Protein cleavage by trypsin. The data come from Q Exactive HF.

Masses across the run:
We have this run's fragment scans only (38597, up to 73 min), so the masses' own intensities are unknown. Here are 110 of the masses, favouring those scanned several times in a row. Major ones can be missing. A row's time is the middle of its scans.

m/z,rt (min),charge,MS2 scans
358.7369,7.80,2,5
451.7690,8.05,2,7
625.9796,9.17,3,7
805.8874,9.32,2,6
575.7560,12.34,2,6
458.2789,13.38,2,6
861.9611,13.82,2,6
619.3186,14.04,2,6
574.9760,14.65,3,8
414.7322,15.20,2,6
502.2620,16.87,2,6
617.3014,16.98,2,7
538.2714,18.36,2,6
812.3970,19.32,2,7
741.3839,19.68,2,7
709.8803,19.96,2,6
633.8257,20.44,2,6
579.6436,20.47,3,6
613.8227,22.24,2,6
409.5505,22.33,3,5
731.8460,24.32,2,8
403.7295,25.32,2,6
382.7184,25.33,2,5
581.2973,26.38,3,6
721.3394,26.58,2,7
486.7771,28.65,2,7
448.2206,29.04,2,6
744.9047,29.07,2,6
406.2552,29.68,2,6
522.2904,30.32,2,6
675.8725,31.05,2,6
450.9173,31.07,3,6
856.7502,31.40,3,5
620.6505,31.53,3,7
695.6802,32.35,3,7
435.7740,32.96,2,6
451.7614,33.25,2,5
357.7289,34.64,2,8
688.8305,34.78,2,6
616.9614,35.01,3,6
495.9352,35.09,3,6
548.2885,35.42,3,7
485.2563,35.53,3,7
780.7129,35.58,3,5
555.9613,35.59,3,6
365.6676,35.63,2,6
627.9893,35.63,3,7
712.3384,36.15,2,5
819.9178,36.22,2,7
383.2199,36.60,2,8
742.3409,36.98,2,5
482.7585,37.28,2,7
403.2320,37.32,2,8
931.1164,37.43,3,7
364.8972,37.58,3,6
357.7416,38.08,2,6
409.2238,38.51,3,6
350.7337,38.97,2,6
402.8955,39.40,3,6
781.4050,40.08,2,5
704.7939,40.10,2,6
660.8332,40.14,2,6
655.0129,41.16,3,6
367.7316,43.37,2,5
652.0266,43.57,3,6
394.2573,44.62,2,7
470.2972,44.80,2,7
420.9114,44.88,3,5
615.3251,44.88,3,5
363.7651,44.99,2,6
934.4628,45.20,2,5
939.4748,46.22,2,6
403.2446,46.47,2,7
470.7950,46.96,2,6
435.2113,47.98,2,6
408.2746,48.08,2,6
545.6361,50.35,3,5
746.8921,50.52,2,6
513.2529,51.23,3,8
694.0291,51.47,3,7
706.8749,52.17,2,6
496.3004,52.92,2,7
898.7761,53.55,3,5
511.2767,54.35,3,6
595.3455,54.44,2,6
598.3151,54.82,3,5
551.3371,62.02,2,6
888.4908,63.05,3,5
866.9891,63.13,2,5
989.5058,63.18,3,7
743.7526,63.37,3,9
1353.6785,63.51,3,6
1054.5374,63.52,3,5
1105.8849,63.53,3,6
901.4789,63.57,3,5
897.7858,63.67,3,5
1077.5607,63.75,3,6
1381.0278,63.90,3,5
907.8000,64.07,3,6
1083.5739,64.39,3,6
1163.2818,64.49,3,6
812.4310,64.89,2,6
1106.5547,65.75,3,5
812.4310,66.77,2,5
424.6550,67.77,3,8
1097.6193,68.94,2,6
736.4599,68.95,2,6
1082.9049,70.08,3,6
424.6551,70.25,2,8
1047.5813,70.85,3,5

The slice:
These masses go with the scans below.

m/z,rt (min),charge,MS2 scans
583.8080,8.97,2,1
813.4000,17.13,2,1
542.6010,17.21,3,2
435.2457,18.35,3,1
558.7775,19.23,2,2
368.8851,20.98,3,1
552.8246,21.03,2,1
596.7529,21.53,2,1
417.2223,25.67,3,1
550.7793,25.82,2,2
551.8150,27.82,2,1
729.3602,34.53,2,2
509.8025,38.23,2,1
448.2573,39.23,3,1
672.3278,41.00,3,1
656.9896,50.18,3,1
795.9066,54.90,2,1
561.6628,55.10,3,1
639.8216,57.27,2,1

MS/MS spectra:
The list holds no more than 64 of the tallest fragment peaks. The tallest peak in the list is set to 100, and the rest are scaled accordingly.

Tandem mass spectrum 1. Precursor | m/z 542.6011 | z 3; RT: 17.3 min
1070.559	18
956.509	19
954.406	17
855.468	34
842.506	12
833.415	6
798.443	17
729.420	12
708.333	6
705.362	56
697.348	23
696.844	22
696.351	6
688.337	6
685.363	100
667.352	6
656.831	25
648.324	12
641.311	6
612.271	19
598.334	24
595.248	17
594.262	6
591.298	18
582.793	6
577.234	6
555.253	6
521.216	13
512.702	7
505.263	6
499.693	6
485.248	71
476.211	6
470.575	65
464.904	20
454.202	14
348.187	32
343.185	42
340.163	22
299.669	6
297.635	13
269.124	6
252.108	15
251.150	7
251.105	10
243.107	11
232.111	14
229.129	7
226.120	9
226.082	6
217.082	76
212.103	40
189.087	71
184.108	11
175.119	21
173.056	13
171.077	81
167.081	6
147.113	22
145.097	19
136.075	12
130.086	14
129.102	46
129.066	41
Peaks accounted for: 147.113 is y1, 348.187 is y3, 485.248 is y4, 598.334 is y5, 299.669 is y5++, 685.363 is y6, 343.185 is y6++, 798.443 is y7, 855.468 is y8, 956.509 is y9, 1070.559 is y10, 656.831 is y12++, 705.362 is y13++, 470.575 is y13+++, 217.082 is b2, 129.102 is y1-H2O, 130.086 is y1-NH3, 667.352 is y6-H2O, 591.298 is y11-NH3++, 648.324 is y12-NH3++, 696.351 is y13-H2O++, 696.844 is y13-NH3++, 189.087 is a2, 184.108 is internal PN-CO, 212.103 is internal PN, 243.107 is internal NQ, 251.150 is internal IH, 252.108 is internal HN, 340.163 is internal PNQ, 454.202 is internal PNQN, 555.253 is internal PNQNT, 612.271 is internal PNQNTG, 697.348 is y13-NH3++ 13C
Ranking:
1. TDPNQNTGISIHNSK (0.99)

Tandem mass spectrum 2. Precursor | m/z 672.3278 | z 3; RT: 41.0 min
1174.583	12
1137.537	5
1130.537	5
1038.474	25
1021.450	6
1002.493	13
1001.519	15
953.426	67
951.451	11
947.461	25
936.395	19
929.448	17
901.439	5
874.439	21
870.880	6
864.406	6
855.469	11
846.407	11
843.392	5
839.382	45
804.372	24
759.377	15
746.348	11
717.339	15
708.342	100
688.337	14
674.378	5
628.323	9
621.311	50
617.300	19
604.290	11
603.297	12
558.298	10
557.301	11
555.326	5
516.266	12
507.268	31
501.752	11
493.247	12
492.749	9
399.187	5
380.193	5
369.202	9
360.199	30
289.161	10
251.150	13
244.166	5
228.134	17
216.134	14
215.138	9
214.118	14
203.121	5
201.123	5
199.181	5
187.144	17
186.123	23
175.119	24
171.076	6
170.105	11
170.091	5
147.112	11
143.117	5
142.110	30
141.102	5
Peaks accounted for: 175.119 is y1, 289.161 is y2, 360.199 is y3, 507.268 is y4, 621.311 is y5, 708.342 is y6, 839.382 is y7, 953.426 is y8, 216.134 is b2, 557.301 is b5, 688.337 is b6, 759.377 is b7, 380.193 is b7++, 846.407 is b8, 947.461 is b9, 1174.583 is b11, 604.290 is y5-NH3, 936.395 is y8-NH3, 929.448 is b9-H2O, 186.123 is internal VN-CO, 187.144 is internal TL-CO, 214.118 is internal VN, 215.138 is internal TL, 228.134 is internal LN
Ranking:
1. SKVNQMASTLNMSNFANR isolated at M+2 (0.99)

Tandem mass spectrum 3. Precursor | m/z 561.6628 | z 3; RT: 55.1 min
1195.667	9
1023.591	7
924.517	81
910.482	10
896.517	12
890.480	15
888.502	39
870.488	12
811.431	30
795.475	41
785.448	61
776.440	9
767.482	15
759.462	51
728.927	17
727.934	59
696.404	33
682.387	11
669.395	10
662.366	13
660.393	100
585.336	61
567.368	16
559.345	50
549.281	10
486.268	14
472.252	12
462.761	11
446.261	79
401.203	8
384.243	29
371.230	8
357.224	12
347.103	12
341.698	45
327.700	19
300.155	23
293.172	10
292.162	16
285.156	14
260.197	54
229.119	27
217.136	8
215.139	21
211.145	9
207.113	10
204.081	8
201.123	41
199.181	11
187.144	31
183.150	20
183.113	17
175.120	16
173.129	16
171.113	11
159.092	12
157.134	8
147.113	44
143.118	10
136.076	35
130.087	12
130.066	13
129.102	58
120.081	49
Peaks accounted for: 147.113 is y1, 260.197 is y2, 446.261 is y4, 559.345 is y5, 660.393 is y6, 759.462 is y7, 888.502 is y8, 727.934 is y13++, 785.448 is y14++, 229.119 is b2, 486.268 is b4, 585.336 is b5, 293.172 is b5++, 682.387 is b6, 341.698 is b6++, 795.475 is b7, 924.517 is b8, 462.761 is b8++, 1023.591 is b9, 129.102 is y1-H2O, 130.087 is y1-NH3, 371.230 is y3-H2O, 870.488 is y8-H2O, 776.440 is y14-H2O++, 201.123 is a2, 767.482 is a7, 896.517 is a8, 143.118 is internal IG-CO, 171.113 is internal IG, 183.150 is internal PI-CO, 187.144 is internal TI-CO, 211.145 is internal PI, 215.139 is internal TI, 300.155 is internal IGE, 357.224 is internal TRV, 401.203 is internal TIGE, 472.252 is internal DTRV
Ranking:
1. IDTRVPIEVTIGELK (0.99)

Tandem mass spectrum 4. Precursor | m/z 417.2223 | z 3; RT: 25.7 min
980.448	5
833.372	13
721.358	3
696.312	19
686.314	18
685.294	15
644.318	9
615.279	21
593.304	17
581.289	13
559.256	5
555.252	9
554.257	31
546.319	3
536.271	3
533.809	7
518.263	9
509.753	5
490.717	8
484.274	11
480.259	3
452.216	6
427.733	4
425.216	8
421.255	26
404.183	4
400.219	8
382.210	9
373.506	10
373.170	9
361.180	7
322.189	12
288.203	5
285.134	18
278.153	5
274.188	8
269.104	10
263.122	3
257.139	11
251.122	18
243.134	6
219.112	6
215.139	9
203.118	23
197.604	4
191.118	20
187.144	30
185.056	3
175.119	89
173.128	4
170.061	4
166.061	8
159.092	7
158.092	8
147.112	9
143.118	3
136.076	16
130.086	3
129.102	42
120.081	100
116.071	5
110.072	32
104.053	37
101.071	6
Peaks accounted for: 175.119 is y1, 322.189 is y2, 421.255 is y3, 593.304 is y5, 721.358 is y6, 361.180 is y6++, 518.263 is y9++, 215.139 is b2, 158.092 is y1-NH3, 509.753 is y9-NH3++, 187.144 is a2, 101.071 is imm(Q), 120.081 is imm(F)
Ranking:
1. TLKDAQGDVFR (0.99)

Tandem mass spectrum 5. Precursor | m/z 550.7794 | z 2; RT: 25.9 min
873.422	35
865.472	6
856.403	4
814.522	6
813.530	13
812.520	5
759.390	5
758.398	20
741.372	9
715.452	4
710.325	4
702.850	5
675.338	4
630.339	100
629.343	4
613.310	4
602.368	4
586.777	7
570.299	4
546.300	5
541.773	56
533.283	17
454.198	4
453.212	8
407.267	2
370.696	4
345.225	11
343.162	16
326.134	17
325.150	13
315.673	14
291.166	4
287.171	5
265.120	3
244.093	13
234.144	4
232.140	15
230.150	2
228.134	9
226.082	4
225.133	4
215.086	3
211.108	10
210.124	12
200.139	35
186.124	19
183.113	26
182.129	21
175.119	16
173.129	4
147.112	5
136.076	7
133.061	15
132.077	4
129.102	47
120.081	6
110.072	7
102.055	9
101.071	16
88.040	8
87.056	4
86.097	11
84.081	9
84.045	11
Peaks accounted for: 175.119 is y1, 232.140 is y2, 345.225 is y3, 533.283 is y5, 630.339 is y6, 315.673 is y6++, 758.398 is y7, 873.422 is y8, 228.134 is b2, 343.162 is b3, 613.310 is y6-NH3, 741.372 is y7-NH3, 856.403 is y8-NH3, 210.124 is b2-H2O, 211.108 is b2-NH3, 325.150 is b3-H2O, 326.134 is b3-NH3, 453.212 is b4-H2O, 101.071 is a1, 200.139 is a2, 541.773 is p-H2O++, 244.093 is internal DQ, 84.045 is imm(Q-NH3), 86.097 is imm(L/I), 88.040 is imm(D)
Ranking:
1. QVDQPGMIGR (0.99)

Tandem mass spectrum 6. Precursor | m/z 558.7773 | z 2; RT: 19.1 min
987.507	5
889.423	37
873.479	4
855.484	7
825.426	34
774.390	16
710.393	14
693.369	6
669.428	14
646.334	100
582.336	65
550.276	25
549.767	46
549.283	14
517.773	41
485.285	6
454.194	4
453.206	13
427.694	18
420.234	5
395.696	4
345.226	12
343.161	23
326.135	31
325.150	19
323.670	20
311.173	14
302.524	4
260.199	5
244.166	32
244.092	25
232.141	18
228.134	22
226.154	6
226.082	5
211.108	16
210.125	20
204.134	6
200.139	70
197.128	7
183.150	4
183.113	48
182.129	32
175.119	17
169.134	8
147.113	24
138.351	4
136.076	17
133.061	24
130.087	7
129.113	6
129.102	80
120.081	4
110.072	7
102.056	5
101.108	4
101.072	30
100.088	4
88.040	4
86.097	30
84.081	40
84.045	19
Against scan 5, the neutral mass is about 16.00 Da heavier. Shared peaks include that scan's b2, b3, y1, y2 and y3. Shifted by that mass, divided by the ion's charge: that scan's y5 to 549.283, y6 to 646.334, y6++ to 323.670, y7 to 774.390, y8 to 889.423.
Peaks accounted for: 175.119 is y1, 232.141 is y2, 345.226 is y3, 549.283 is y5, 646.334 is y6, 323.670 is y6++, 774.390 is y7, 889.423 is y8, 228.134 is b2, 343.161 is b3, 485.285 is y5-CH4SO, 582.336 is y6-CH4SO, 710.393 is y7-CH4SO, 825.426 is y8-CH4SO, 210.125 is b2-H2O, 211.108 is b2-NH3, 325.150 is b3-H2O, 326.135 is b3-NH3, 453.206 is b4-H2O, 454.194 is b4-NH3, 101.072 is a1, 200.139 is a2, 549.767 is p-H2O++, 244.092 is internal DQ, 84.045 is imm(Q-NH3), 86.097 is imm(L/I), 88.040 is imm(D), 129.113 is imm(R)
Ranking:
1. QVDQPGM[Oxidation]IGR (0.99)

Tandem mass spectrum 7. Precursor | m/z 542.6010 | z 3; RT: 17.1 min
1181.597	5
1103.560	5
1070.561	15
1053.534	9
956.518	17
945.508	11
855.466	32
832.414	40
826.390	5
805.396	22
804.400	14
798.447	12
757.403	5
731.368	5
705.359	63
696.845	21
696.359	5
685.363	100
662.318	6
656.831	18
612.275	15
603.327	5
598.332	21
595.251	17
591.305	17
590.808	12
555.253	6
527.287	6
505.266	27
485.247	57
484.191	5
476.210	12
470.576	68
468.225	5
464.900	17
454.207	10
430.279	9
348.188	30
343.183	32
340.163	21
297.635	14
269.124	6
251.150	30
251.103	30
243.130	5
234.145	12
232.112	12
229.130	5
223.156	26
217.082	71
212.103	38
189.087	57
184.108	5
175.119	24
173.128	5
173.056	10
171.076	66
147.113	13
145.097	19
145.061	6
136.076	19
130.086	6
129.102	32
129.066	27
The same precursor as scan 1 and at about the same time. The peaks in common include scan 1's y6++, y7, y8, y9, y10, y12++, y13++ and y13+++.
Peaks accounted for: 147.113 is y1, 234.145 is y2, 348.188 is y3, 485.247 is y4, 243.130 is y4++, 598.332 is y5, 685.363 is y6, 343.183 is y6++, 798.447 is y7, 855.466 is y8, 956.518 is y9, 1070.561 is y10, 656.831 is y12++, 705.359 is y13++, 470.576 is y13+++, 217.082 is b2, 129.102 is y1-H2O, 130.086 is y1-NH3, 468.225 is y4-NH3, 1053.534 is y10-NH3, 1181.597 is y11-NH3, 590.808 is y11-H2O++, 591.305 is y11-NH3++, 696.359 is y13-H2O++, 696.845 is y13-NH3++, 189.087 is a2, 184.108 is internal PN-CO, 212.103 is internal PN, 223.156 is internal IH-CO, 251.150 is internal IH, 340.163 is internal PNQ, 454.207 is internal PNQN, 555.253 is internal PNQNT, 612.275 is internal PNQNTG
Ranking:
1. TDPNQNTGISIHNSK (0.99)

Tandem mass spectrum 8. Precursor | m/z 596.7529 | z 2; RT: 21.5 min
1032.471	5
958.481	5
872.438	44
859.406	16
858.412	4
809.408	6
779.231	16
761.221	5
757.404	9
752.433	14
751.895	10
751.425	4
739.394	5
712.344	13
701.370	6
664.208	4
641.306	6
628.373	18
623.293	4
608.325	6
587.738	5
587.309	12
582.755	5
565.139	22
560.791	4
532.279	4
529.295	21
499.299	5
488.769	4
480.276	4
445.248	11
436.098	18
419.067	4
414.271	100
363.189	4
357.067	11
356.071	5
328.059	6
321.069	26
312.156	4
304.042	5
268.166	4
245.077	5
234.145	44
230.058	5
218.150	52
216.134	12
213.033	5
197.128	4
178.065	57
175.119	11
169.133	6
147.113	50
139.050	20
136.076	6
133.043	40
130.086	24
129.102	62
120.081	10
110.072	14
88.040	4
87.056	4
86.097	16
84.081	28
Peaks accounted for: 147.113 is y1, 218.150 is y2, 414.271 is y4, 529.295 is y5, 628.373 is y6, 757.404 is y7, 872.438 is y8, 1032.471 is y9, 321.069 is b2, 436.098 is b3, 565.139 is b4, 664.208 is b5, 779.231 is b6, 129.102 is y1-H2O, 130.086 is y1-NH3, 739.394 is y7-H2O, 761.221 is b6-H2O, 133.043 is a1, 169.133 is internal PV-CO, 197.128 is internal PV, 245.077 is internal DE, 268.166 is internal PVA, 312.156 is internal VDP, 84.081 is imm(K-NH3), 88.040 is imm(D)
Ranking:
1. C[Carbamidomethyl]C[Carbamidomethyl]DEVDPVAK (0.99)

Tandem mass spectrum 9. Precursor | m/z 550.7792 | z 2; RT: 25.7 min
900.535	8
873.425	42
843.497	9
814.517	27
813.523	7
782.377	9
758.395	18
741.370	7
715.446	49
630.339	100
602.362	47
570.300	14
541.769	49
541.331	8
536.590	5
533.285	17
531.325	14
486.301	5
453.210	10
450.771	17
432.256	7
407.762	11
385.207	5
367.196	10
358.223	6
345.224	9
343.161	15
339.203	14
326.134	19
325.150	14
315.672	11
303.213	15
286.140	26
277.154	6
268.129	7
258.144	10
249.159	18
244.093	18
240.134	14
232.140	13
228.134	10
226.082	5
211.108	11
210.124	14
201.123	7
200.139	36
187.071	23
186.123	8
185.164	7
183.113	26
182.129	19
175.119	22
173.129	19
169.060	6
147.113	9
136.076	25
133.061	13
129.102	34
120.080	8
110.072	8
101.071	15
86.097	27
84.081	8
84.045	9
The same precursor as scan 5 and at about the same time. Shared peaks include that scan's y1, y2, y3, y5, y6, y6++, y7 and y8.
Peaks accounted for: 175.119 is y1, 232.140 is y2, 345.224 is y3, 533.285 is y5, 630.339 is y6, 315.672 is y6++, 758.395 is y7, 873.425 is y8, 228.134 is b2, 343.161 is b3, 741.370 is y7-NH3, 210.124 is b2-H2O, 211.108 is b2-NH3, 325.150 is b3-H2O, 326.134 is b3-NH3, 453.210 is b4-H2O, 101.071 is a1, 200.139 is a2, 541.769 is p-H2O++, 244.093 is internal DQ, 84.045 is imm(Q-NH3), 86.097 is imm(L/I)
Ranking:
1. QVDQPGMIGR (0.99)

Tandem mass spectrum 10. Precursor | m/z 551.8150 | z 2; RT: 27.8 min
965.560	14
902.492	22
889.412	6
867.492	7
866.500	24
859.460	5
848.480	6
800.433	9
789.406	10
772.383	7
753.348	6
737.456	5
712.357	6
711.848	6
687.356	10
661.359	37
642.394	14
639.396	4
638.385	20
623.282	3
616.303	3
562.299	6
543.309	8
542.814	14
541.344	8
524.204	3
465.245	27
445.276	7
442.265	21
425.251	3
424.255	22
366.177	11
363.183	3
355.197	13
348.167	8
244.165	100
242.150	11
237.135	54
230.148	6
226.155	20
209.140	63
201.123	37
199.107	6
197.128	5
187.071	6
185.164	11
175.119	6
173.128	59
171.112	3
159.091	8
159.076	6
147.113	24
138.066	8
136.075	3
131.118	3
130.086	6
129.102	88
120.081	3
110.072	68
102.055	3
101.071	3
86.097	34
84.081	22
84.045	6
Peaks accounted for: 147.113 is y1, 244.165 is y2, 442.265 is y4, 638.385 is y6, 737.456 is y7, 866.500 is y8, 965.560 is y9, 237.135 is b2, 366.177 is b3, 465.245 is b4, 562.299 is b5, 859.460 is b8, 129.102 is y1-H2O, 130.086 is y1-NH3, 226.155 is y2-H2O, 424.255 is y4-H2O, 848.480 is y8-H2O, 348.167 is b3-H2O, 209.140 is a2, 542.814 is p-H2O++, 171.112 is internal PT-CO, 197.128 is internal VP, 199.107 is internal PT, 84.045 is imm(E-H2O), 84.081 is imm(K-NH3), 102.055 is imm(E), 110.072 is imm(H)
Ranking:
1. HVEVPVPTPK (0.99)

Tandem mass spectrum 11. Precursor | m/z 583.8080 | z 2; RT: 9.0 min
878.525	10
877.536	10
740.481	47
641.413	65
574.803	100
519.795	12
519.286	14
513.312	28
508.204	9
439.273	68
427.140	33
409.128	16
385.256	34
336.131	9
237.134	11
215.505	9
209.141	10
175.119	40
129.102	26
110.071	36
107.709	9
Peaks accounted for: 175.119 is y1, 385.256 is y3, 513.312 is y4, 641.413 is y5, 740.481 is y6, 877.536 is y7, 439.273 is y7++, 519.286 is y8++, 427.140 is b3, 409.128 is b3-H2O, 508.204 is b4-H2O, 574.803 is p-H2O++, 209.141 is internal HV-CO, 237.134 is internal HV, 110.071 is imm(H)
Ranking:
1. EC[Carbamidomethyl]HVKQPLR (0.99)

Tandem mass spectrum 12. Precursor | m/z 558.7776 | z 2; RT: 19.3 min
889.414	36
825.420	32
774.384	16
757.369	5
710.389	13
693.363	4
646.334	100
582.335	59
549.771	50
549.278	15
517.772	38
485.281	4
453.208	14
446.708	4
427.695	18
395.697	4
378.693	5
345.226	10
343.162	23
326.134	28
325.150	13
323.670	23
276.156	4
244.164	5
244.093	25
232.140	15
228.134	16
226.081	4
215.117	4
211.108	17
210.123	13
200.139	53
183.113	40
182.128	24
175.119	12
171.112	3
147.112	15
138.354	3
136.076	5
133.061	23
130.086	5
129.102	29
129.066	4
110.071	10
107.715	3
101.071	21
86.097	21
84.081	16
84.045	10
Same precursor as scan 6 and at about the same time. The peaks in common include scan 6's y1, y2, y3, y5, y6, y6++, y7 and y8.
Peaks accounted for: 175.119 is y1, 232.140 is y2, 345.226 is y3, 549.278 is y5, 646.334 is y6, 323.670 is y6++, 774.384 is y7, 889.414 is y8, 228.134 is b2, 343.162 is b3, 215.117 is y2-NH3, 485.281 is y5-CH4SO, 582.335 is y6-CH4SO, 710.389 is y7-CH4SO, 757.369 is y7-NH3, 825.420 is y8-CH4SO, 210.123 is b2-H2O, 211.108 is b2-NH3, 325.150 is b3-H2O, 326.134 is b3-NH3, 453.208 is b4-H2O, 101.071 is a1, 200.139 is a2, 549.771 is p-H2O++, 171.112 is internal IG, 244.093 is internal DQ, 84.045 is imm(Q-NH3), 86.097 is imm(L/I)
Ranking:
1. QVDQPGM[Oxidation]IGR (0.99)

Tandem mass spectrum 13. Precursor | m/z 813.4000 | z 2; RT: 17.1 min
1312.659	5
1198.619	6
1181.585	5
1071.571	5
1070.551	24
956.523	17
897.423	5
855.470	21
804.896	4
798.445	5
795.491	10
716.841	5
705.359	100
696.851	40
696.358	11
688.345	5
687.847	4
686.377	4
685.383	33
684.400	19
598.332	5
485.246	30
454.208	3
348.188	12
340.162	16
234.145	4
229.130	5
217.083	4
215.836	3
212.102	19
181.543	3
Same neutral mass as scan 1, at another charge and at about the same time. Recurring here: scan 1's y3, y4, y5, y7, y8, y9, y10 and y13++.
Peaks accounted for: 234.145 is y2, 348.188 is y3, 485.246 is y4, 598.332 is y5, 798.445 is y7, 855.470 is y8, 956.523 is y9, 1070.551 is y10, 1198.619 is y11, 1312.659 is y12, 705.359 is y13++, 217.083 is b2, 1181.585 is y11-NH3, 696.358 is y13-H2O++, 696.851 is y13-NH3++, 804.896 is p-NH3++, 212.102 is internal PN, 340.162 is internal PNQ, 454.208 is internal PNQN
Ranking:
1. TDPNQNTGISIHNSK (0.99)

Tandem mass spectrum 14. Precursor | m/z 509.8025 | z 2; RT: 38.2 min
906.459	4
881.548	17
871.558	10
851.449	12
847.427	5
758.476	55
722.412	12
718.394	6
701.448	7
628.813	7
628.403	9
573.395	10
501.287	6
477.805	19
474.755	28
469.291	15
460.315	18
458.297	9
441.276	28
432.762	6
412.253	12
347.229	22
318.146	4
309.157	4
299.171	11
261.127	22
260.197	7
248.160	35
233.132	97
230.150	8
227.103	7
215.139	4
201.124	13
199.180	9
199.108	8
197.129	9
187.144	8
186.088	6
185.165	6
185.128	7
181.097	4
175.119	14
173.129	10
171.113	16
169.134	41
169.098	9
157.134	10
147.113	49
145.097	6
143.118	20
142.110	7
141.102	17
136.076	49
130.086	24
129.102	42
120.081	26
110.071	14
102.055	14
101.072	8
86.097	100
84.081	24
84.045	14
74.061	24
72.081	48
Peaks accounted for: 147.113 is y1, 248.160 is y2, 347.229 is y3, 460.315 is y4, 573.395 is y5, 701.448 is y6, 758.476 is y7, 871.558 is y8, 261.127 is b2, 318.146 is b3, 129.102 is y1-H2O, 130.086 is y1-NH3, 230.150 is y2-H2O, 197.129 is b2-CH4SO, 233.132 is a2, 477.805 is p-CH4SO++, 501.287 is p-NH3++, 143.118 is internal LG-CO, 171.113 is internal LG, 173.129 is internal VT-CO, 186.088 is internal GQ, 201.124 is internal VT, 299.171 is internal LGQ, 412.253 is internal LGQI, 72.081 is imm(V), 74.061 is imm(T), 84.045 is imm(Q-NH3), 84.081 is imm(K-NH3), 86.097 is imm(L/I), 101.072 is imm(Q)
Ranking:
1. M[Oxidation]LGQILVTK (0.99)

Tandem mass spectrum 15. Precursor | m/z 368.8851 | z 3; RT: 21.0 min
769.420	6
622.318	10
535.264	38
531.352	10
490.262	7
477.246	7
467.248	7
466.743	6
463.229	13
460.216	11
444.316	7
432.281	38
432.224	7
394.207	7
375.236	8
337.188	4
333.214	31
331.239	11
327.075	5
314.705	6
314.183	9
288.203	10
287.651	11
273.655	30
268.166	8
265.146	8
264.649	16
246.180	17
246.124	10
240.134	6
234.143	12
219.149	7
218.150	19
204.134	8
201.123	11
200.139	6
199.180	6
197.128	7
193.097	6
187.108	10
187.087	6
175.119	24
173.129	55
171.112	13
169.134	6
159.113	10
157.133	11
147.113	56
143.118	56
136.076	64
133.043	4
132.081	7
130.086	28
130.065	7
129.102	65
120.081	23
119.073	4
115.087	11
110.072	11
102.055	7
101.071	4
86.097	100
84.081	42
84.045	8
Peaks accounted for: 147.113 is y1, 246.180 is y2, 333.214 is y3, 432.281 is y4, 531.352 is y5, 314.705 is y6++, 314.183 is b3, 477.246 is b4, 287.651 is b5++, 337.188 is b6++, 129.102 is y1-H2O, 130.086 is y1-NH3, 240.134 is b2-NH3, 120.081 is b2-H2O++, 460.216 is b4-NH3, 101.071 is a1, 84.045 is imm(Q-NH3), 84.081 is imm(K-NH3), 136.076 is imm(Y)
Ranking:
1. QKGYPVVSVK (0.99)

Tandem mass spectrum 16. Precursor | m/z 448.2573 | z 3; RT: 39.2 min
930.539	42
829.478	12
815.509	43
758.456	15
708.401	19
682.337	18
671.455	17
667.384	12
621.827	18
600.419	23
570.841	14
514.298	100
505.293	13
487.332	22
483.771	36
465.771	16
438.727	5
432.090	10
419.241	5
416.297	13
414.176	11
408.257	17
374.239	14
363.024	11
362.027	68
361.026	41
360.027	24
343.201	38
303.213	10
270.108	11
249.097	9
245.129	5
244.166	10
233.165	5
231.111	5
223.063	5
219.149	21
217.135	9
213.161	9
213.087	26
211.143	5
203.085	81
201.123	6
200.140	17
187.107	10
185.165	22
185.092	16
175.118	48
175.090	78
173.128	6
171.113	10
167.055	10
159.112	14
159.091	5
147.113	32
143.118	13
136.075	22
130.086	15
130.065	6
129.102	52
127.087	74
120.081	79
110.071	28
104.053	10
Peaks accounted for: 175.118 is y1, 303.213 is y2, 416.297 is y3, 487.332 is y4, 600.419 is y5, 671.455 is y6, 815.509 is y8, 408.257 is y8++, 930.539 is y9, 465.771 is y9++, 514.298 is y10++, 343.201 is y10+++, 570.841 is y11++, 203.085 is b2, 200.140 is y3-NH3++, 505.293 is y10-H2O++, 175.090 is a2, 270.108 is internal PDG, 104.053 is imm(M)
Ranking:
1. AMLPDGSALAIKR (0.99)

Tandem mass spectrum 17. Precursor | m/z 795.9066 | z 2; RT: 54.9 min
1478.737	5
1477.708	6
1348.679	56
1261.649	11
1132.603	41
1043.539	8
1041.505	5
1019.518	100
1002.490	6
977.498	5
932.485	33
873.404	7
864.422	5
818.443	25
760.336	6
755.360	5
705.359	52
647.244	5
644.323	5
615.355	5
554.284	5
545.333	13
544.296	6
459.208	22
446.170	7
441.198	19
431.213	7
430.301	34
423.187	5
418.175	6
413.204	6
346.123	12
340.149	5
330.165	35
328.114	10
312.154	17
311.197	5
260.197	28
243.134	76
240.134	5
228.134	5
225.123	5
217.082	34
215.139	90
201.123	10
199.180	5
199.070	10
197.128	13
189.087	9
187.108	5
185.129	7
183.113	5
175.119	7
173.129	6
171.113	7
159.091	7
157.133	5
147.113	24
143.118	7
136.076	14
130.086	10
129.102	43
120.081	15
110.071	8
Peaks accounted for: 147.113 is y1, 260.197 is y2, 430.301 is y4, 545.333 is y5, 705.359 is y6, 818.443 is y7, 932.485 is y8, 1019.518 is y9, 1132.603 is y10, 1261.649 is y11, 1348.679 is y12, 1477.708 is y13, 243.134 is b2, 330.165 is b3, 459.208 is b4, 129.102 is y1-H2O, 130.086 is y1-NH3, 1002.490 is y9-NH3, 225.123 is b2-H2O, 312.154 is b3-H2O, 441.198 is b4-H2O, 554.284 is b5-H2O, 755.360 is b7-H2O, 215.139 is a2, 431.213 is a4, 143.118 is internal GI-CO, 171.113 is internal GI, 173.129 is internal LS-CO, 183.113 is internal LS-H2O, 189.087 is internal ES-CO, 199.070 is internal ES-H2O, 201.123 is internal LS, 217.082 is internal ES, 228.134 is internal NI, 328.114 is internal ESE-H2O, 346.123 is internal ESE, 446.170 is internal IC[Carbamidomethyl]DG
Ranking:
1. IESELSNIC[Carbamidomethyl]DGILK (0.99)

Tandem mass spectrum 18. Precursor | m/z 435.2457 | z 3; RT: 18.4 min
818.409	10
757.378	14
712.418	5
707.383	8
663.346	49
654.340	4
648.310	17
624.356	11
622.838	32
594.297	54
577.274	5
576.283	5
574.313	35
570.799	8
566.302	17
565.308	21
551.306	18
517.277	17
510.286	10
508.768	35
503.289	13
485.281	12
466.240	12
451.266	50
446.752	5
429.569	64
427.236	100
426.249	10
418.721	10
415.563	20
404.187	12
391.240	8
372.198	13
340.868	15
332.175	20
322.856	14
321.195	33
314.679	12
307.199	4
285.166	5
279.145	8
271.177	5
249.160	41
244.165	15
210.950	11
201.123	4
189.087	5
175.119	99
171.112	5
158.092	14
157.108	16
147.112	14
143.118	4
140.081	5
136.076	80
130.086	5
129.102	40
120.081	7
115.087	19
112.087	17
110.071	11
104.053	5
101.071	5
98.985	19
Peaks accounted for: 175.119 is y1, 451.266 is y3, 663.346 is y5, 332.175 is y5++, 510.286 is y8++, 574.313 is y9++, 285.166 is b2, 372.198 is b3, 485.281 is b4, 321.195 is b5++, 427.236 is b7++, 508.768 is b8++, 565.308 is b9++, 157.108 is y1-H2O, 158.092 is y1-NH3, 271.177 is y2-NH3, 624.356 is b5-NH3, 418.721 is b7-NH3++, 429.569 is p-NH3+++, 201.123 is internal SL, 101.071 is imm(Q), 112.087 is imm(R-NH3), 136.076 is imm(Y)
Ranking:
1. RQSLRPDYLR (0.99)

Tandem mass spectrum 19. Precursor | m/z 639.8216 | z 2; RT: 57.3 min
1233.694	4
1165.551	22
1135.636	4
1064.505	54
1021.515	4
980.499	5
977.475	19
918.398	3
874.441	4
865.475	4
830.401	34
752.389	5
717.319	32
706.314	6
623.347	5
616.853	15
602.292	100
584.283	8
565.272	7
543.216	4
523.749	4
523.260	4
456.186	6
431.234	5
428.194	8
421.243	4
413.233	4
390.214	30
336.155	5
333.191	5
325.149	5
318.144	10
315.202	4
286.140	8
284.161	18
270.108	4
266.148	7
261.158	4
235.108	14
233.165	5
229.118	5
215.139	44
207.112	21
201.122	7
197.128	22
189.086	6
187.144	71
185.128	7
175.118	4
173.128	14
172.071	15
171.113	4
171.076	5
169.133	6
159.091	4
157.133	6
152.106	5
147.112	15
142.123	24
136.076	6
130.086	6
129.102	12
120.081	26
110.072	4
Peaks accounted for: 147.112 is y1, 333.191 is y2, 390.214 is y3, 602.292 is y5, 717.319 is y6, 830.401 is y7, 977.475 is y8, 1064.505 is y9, 1165.551 is y10, 215.139 is b2, 129.102 is y1-H2O, 130.086 is y1-NH3, 584.283 is y5-H2O, 523.749 is y9-H2O++, 197.128 is b2-H2O, 284.161 is b3-H2O, 187.144 is a2, 171.076 is internal TS-H2O, 189.086 is internal TS, 201.122 is internal LD-CO, 207.112 is internal SF-CO, 229.118 is internal LD, 233.165 is internal FL-CO, 235.108 is internal SF, 261.158 is internal FL, 270.108 is internal PDG, 318.144 is internal TSF-H2O, 336.155 is internal TSF, 456.186 is internal PDGW, 120.081 is imm(F), 159.091 is imm(W)
Ranking:
1. ITSFLDPDGWK (0.99)

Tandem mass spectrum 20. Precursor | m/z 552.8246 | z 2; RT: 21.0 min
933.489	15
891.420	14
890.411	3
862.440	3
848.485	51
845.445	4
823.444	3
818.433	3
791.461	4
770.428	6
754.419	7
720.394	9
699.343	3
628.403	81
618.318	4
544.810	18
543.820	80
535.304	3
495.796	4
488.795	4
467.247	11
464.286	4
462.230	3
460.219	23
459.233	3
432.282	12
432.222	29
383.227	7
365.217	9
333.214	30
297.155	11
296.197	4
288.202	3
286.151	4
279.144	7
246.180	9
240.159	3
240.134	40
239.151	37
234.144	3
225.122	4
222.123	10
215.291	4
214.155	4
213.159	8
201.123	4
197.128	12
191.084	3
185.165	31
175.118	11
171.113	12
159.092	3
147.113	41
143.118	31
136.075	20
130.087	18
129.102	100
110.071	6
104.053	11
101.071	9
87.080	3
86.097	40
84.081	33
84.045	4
The same neutral mass as scan 15, at another charge and at about the same time. Shared peaks include that scan's y1, y2, y3 and y4.
Peaks accounted for: 147.113 is y1, 246.180 is y2, 333.214 is y3, 432.282 is y4, 628.403 is y6, 791.461 is y7, 848.485 is y8, 488.795 is y9++, 129.102 is y1-H2O, 130.087 is y1-NH3, 239.151 is b2-H2O, 240.134 is b2-NH3, 297.155 is b3-NH3, 459.233 is b4-H2O, 460.219 is b4-NH3, 754.419 is b7-H2O, 101.071 is a1, 543.820 is p-H2O++, 197.128 is internal PV, 296.197 is internal PVV, 383.227 is internal PVVS, 84.045 is imm(Q-NH3), 84.081 is imm(K-NH3), 136.075 is imm(Y)
Ranking:
1. QKGYPVVSVK (0.99)

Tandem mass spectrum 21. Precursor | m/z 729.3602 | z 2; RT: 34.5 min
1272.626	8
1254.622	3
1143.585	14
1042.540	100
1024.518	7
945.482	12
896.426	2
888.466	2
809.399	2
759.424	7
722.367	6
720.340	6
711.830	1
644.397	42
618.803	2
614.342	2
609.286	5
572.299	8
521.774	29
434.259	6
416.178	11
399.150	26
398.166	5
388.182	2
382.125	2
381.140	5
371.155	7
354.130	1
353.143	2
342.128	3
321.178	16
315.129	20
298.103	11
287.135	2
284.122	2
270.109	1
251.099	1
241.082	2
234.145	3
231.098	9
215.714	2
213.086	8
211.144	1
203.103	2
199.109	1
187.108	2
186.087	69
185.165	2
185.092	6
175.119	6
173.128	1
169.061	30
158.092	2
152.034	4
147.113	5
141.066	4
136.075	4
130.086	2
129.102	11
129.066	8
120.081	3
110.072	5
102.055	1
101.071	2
Peaks accounted for: 147.113 is y1, 234.145 is y2, 321.178 is y3, 434.259 is y4, 644.397 is y6, 759.424 is y7, 888.466 is y8, 945.482 is y9, 1042.540 is y10, 521.774 is y10++, 1143.585 is y11, 572.299 is y11++, 1272.626 is y12, 186.087 is b2, 315.129 is b3, 416.178 is b4, 129.102 is y1-H2O, 130.086 is y1-NH3, 1024.518 is y10-H2O, 1254.622 is y12-H2O, 169.061 is b2-NH3, 298.103 is b3-NH3, 398.166 is b4-H2O, 399.150 is b4-NH3, 158.092 is a2, 287.135 is a3, 388.182 is a4, 185.092 is internal DP-CO, 199.109 is internal TP, 203.103 is internal ET-CO, 211.144 is internal PL, 213.086 is internal DP, 231.098 is internal ET, 284.122 is internal PGE, 342.128 is internal EDP, 609.286 is internal PGEDPL, 101.071 is imm(Q), 102.055 is imm(E)
Ranking:
1. GQETPGEDPLLSSK (0.99)

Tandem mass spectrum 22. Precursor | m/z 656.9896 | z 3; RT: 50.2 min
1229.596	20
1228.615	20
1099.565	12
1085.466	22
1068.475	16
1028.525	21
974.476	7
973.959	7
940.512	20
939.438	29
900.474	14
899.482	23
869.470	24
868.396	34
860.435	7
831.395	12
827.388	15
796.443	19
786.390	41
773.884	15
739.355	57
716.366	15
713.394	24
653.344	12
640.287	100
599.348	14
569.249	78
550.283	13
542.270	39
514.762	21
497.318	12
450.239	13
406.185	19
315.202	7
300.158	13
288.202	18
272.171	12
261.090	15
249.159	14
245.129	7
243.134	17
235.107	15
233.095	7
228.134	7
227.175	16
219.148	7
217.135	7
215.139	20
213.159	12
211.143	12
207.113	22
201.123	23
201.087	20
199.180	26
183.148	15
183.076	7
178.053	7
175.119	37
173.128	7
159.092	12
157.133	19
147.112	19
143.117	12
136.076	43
Peaks accounted for: 175.119 is y1, 406.185 is y3, 569.249 is y4, 640.287 is y5, 739.355 is y6, 868.396 is y7, 939.438 is y8, 1068.475 is y9, 542.270 is b5, 786.390 is b7, 899.482 is b8, 450.239 is b8++, 1028.525 is b9, 514.762 is b9++, 1099.565 is b10, 550.283 is b10++, 1228.615 is b11, 157.133 is a2, 183.076 is internal EA-H2O, 201.087 is internal EA, 207.113 is internal AY-CO, 215.139 is internal LE-CO, 217.135 is internal PF-CO, 235.107 is internal AY, 243.134 is internal LE, 245.129 is internal PF, 300.158 is internal AEV, 136.076 is imm(Y)
Ranking:
1. LAHGYPFLEAEVAYC[Carbamidomethyl]AR isolated at M+2 (0.99)

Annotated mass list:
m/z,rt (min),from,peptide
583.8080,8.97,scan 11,EC[Carbamidomethyl]HVKQPLR
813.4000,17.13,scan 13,TDPNQNTGISIHNSK
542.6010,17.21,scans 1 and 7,TDPNQNTGISIHNSK
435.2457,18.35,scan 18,RQSLRPDYLR
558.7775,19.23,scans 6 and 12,QVDQPGM[Oxidation]IGR
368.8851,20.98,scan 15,QKGYPVVSVK
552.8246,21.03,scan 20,QKGYPVVSVK
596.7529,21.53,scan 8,C[Carbamidomethyl]C[Carbamidomethyl]DEVDPVAK
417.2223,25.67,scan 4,TLKDAQGDVFR
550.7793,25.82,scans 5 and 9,QVDQPGMIGR
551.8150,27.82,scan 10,HVEVPVPTPK
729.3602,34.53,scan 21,GQETPGEDPLLSSK
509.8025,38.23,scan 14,M[Oxidation]LGQILVTK
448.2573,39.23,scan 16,AMLPDGSALAIKR
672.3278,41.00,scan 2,SKVNQMASTLNMSNFANR isolated at M+2
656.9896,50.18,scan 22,LAHGYPFLEAEVAYC[Carbamidomethyl]AR isolated at M+2
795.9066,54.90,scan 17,IESELSNIC[Carbamidomethyl]DGILK
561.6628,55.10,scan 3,IDTRVPIEVTIGELK
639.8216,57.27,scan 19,ITSFLDPDGWK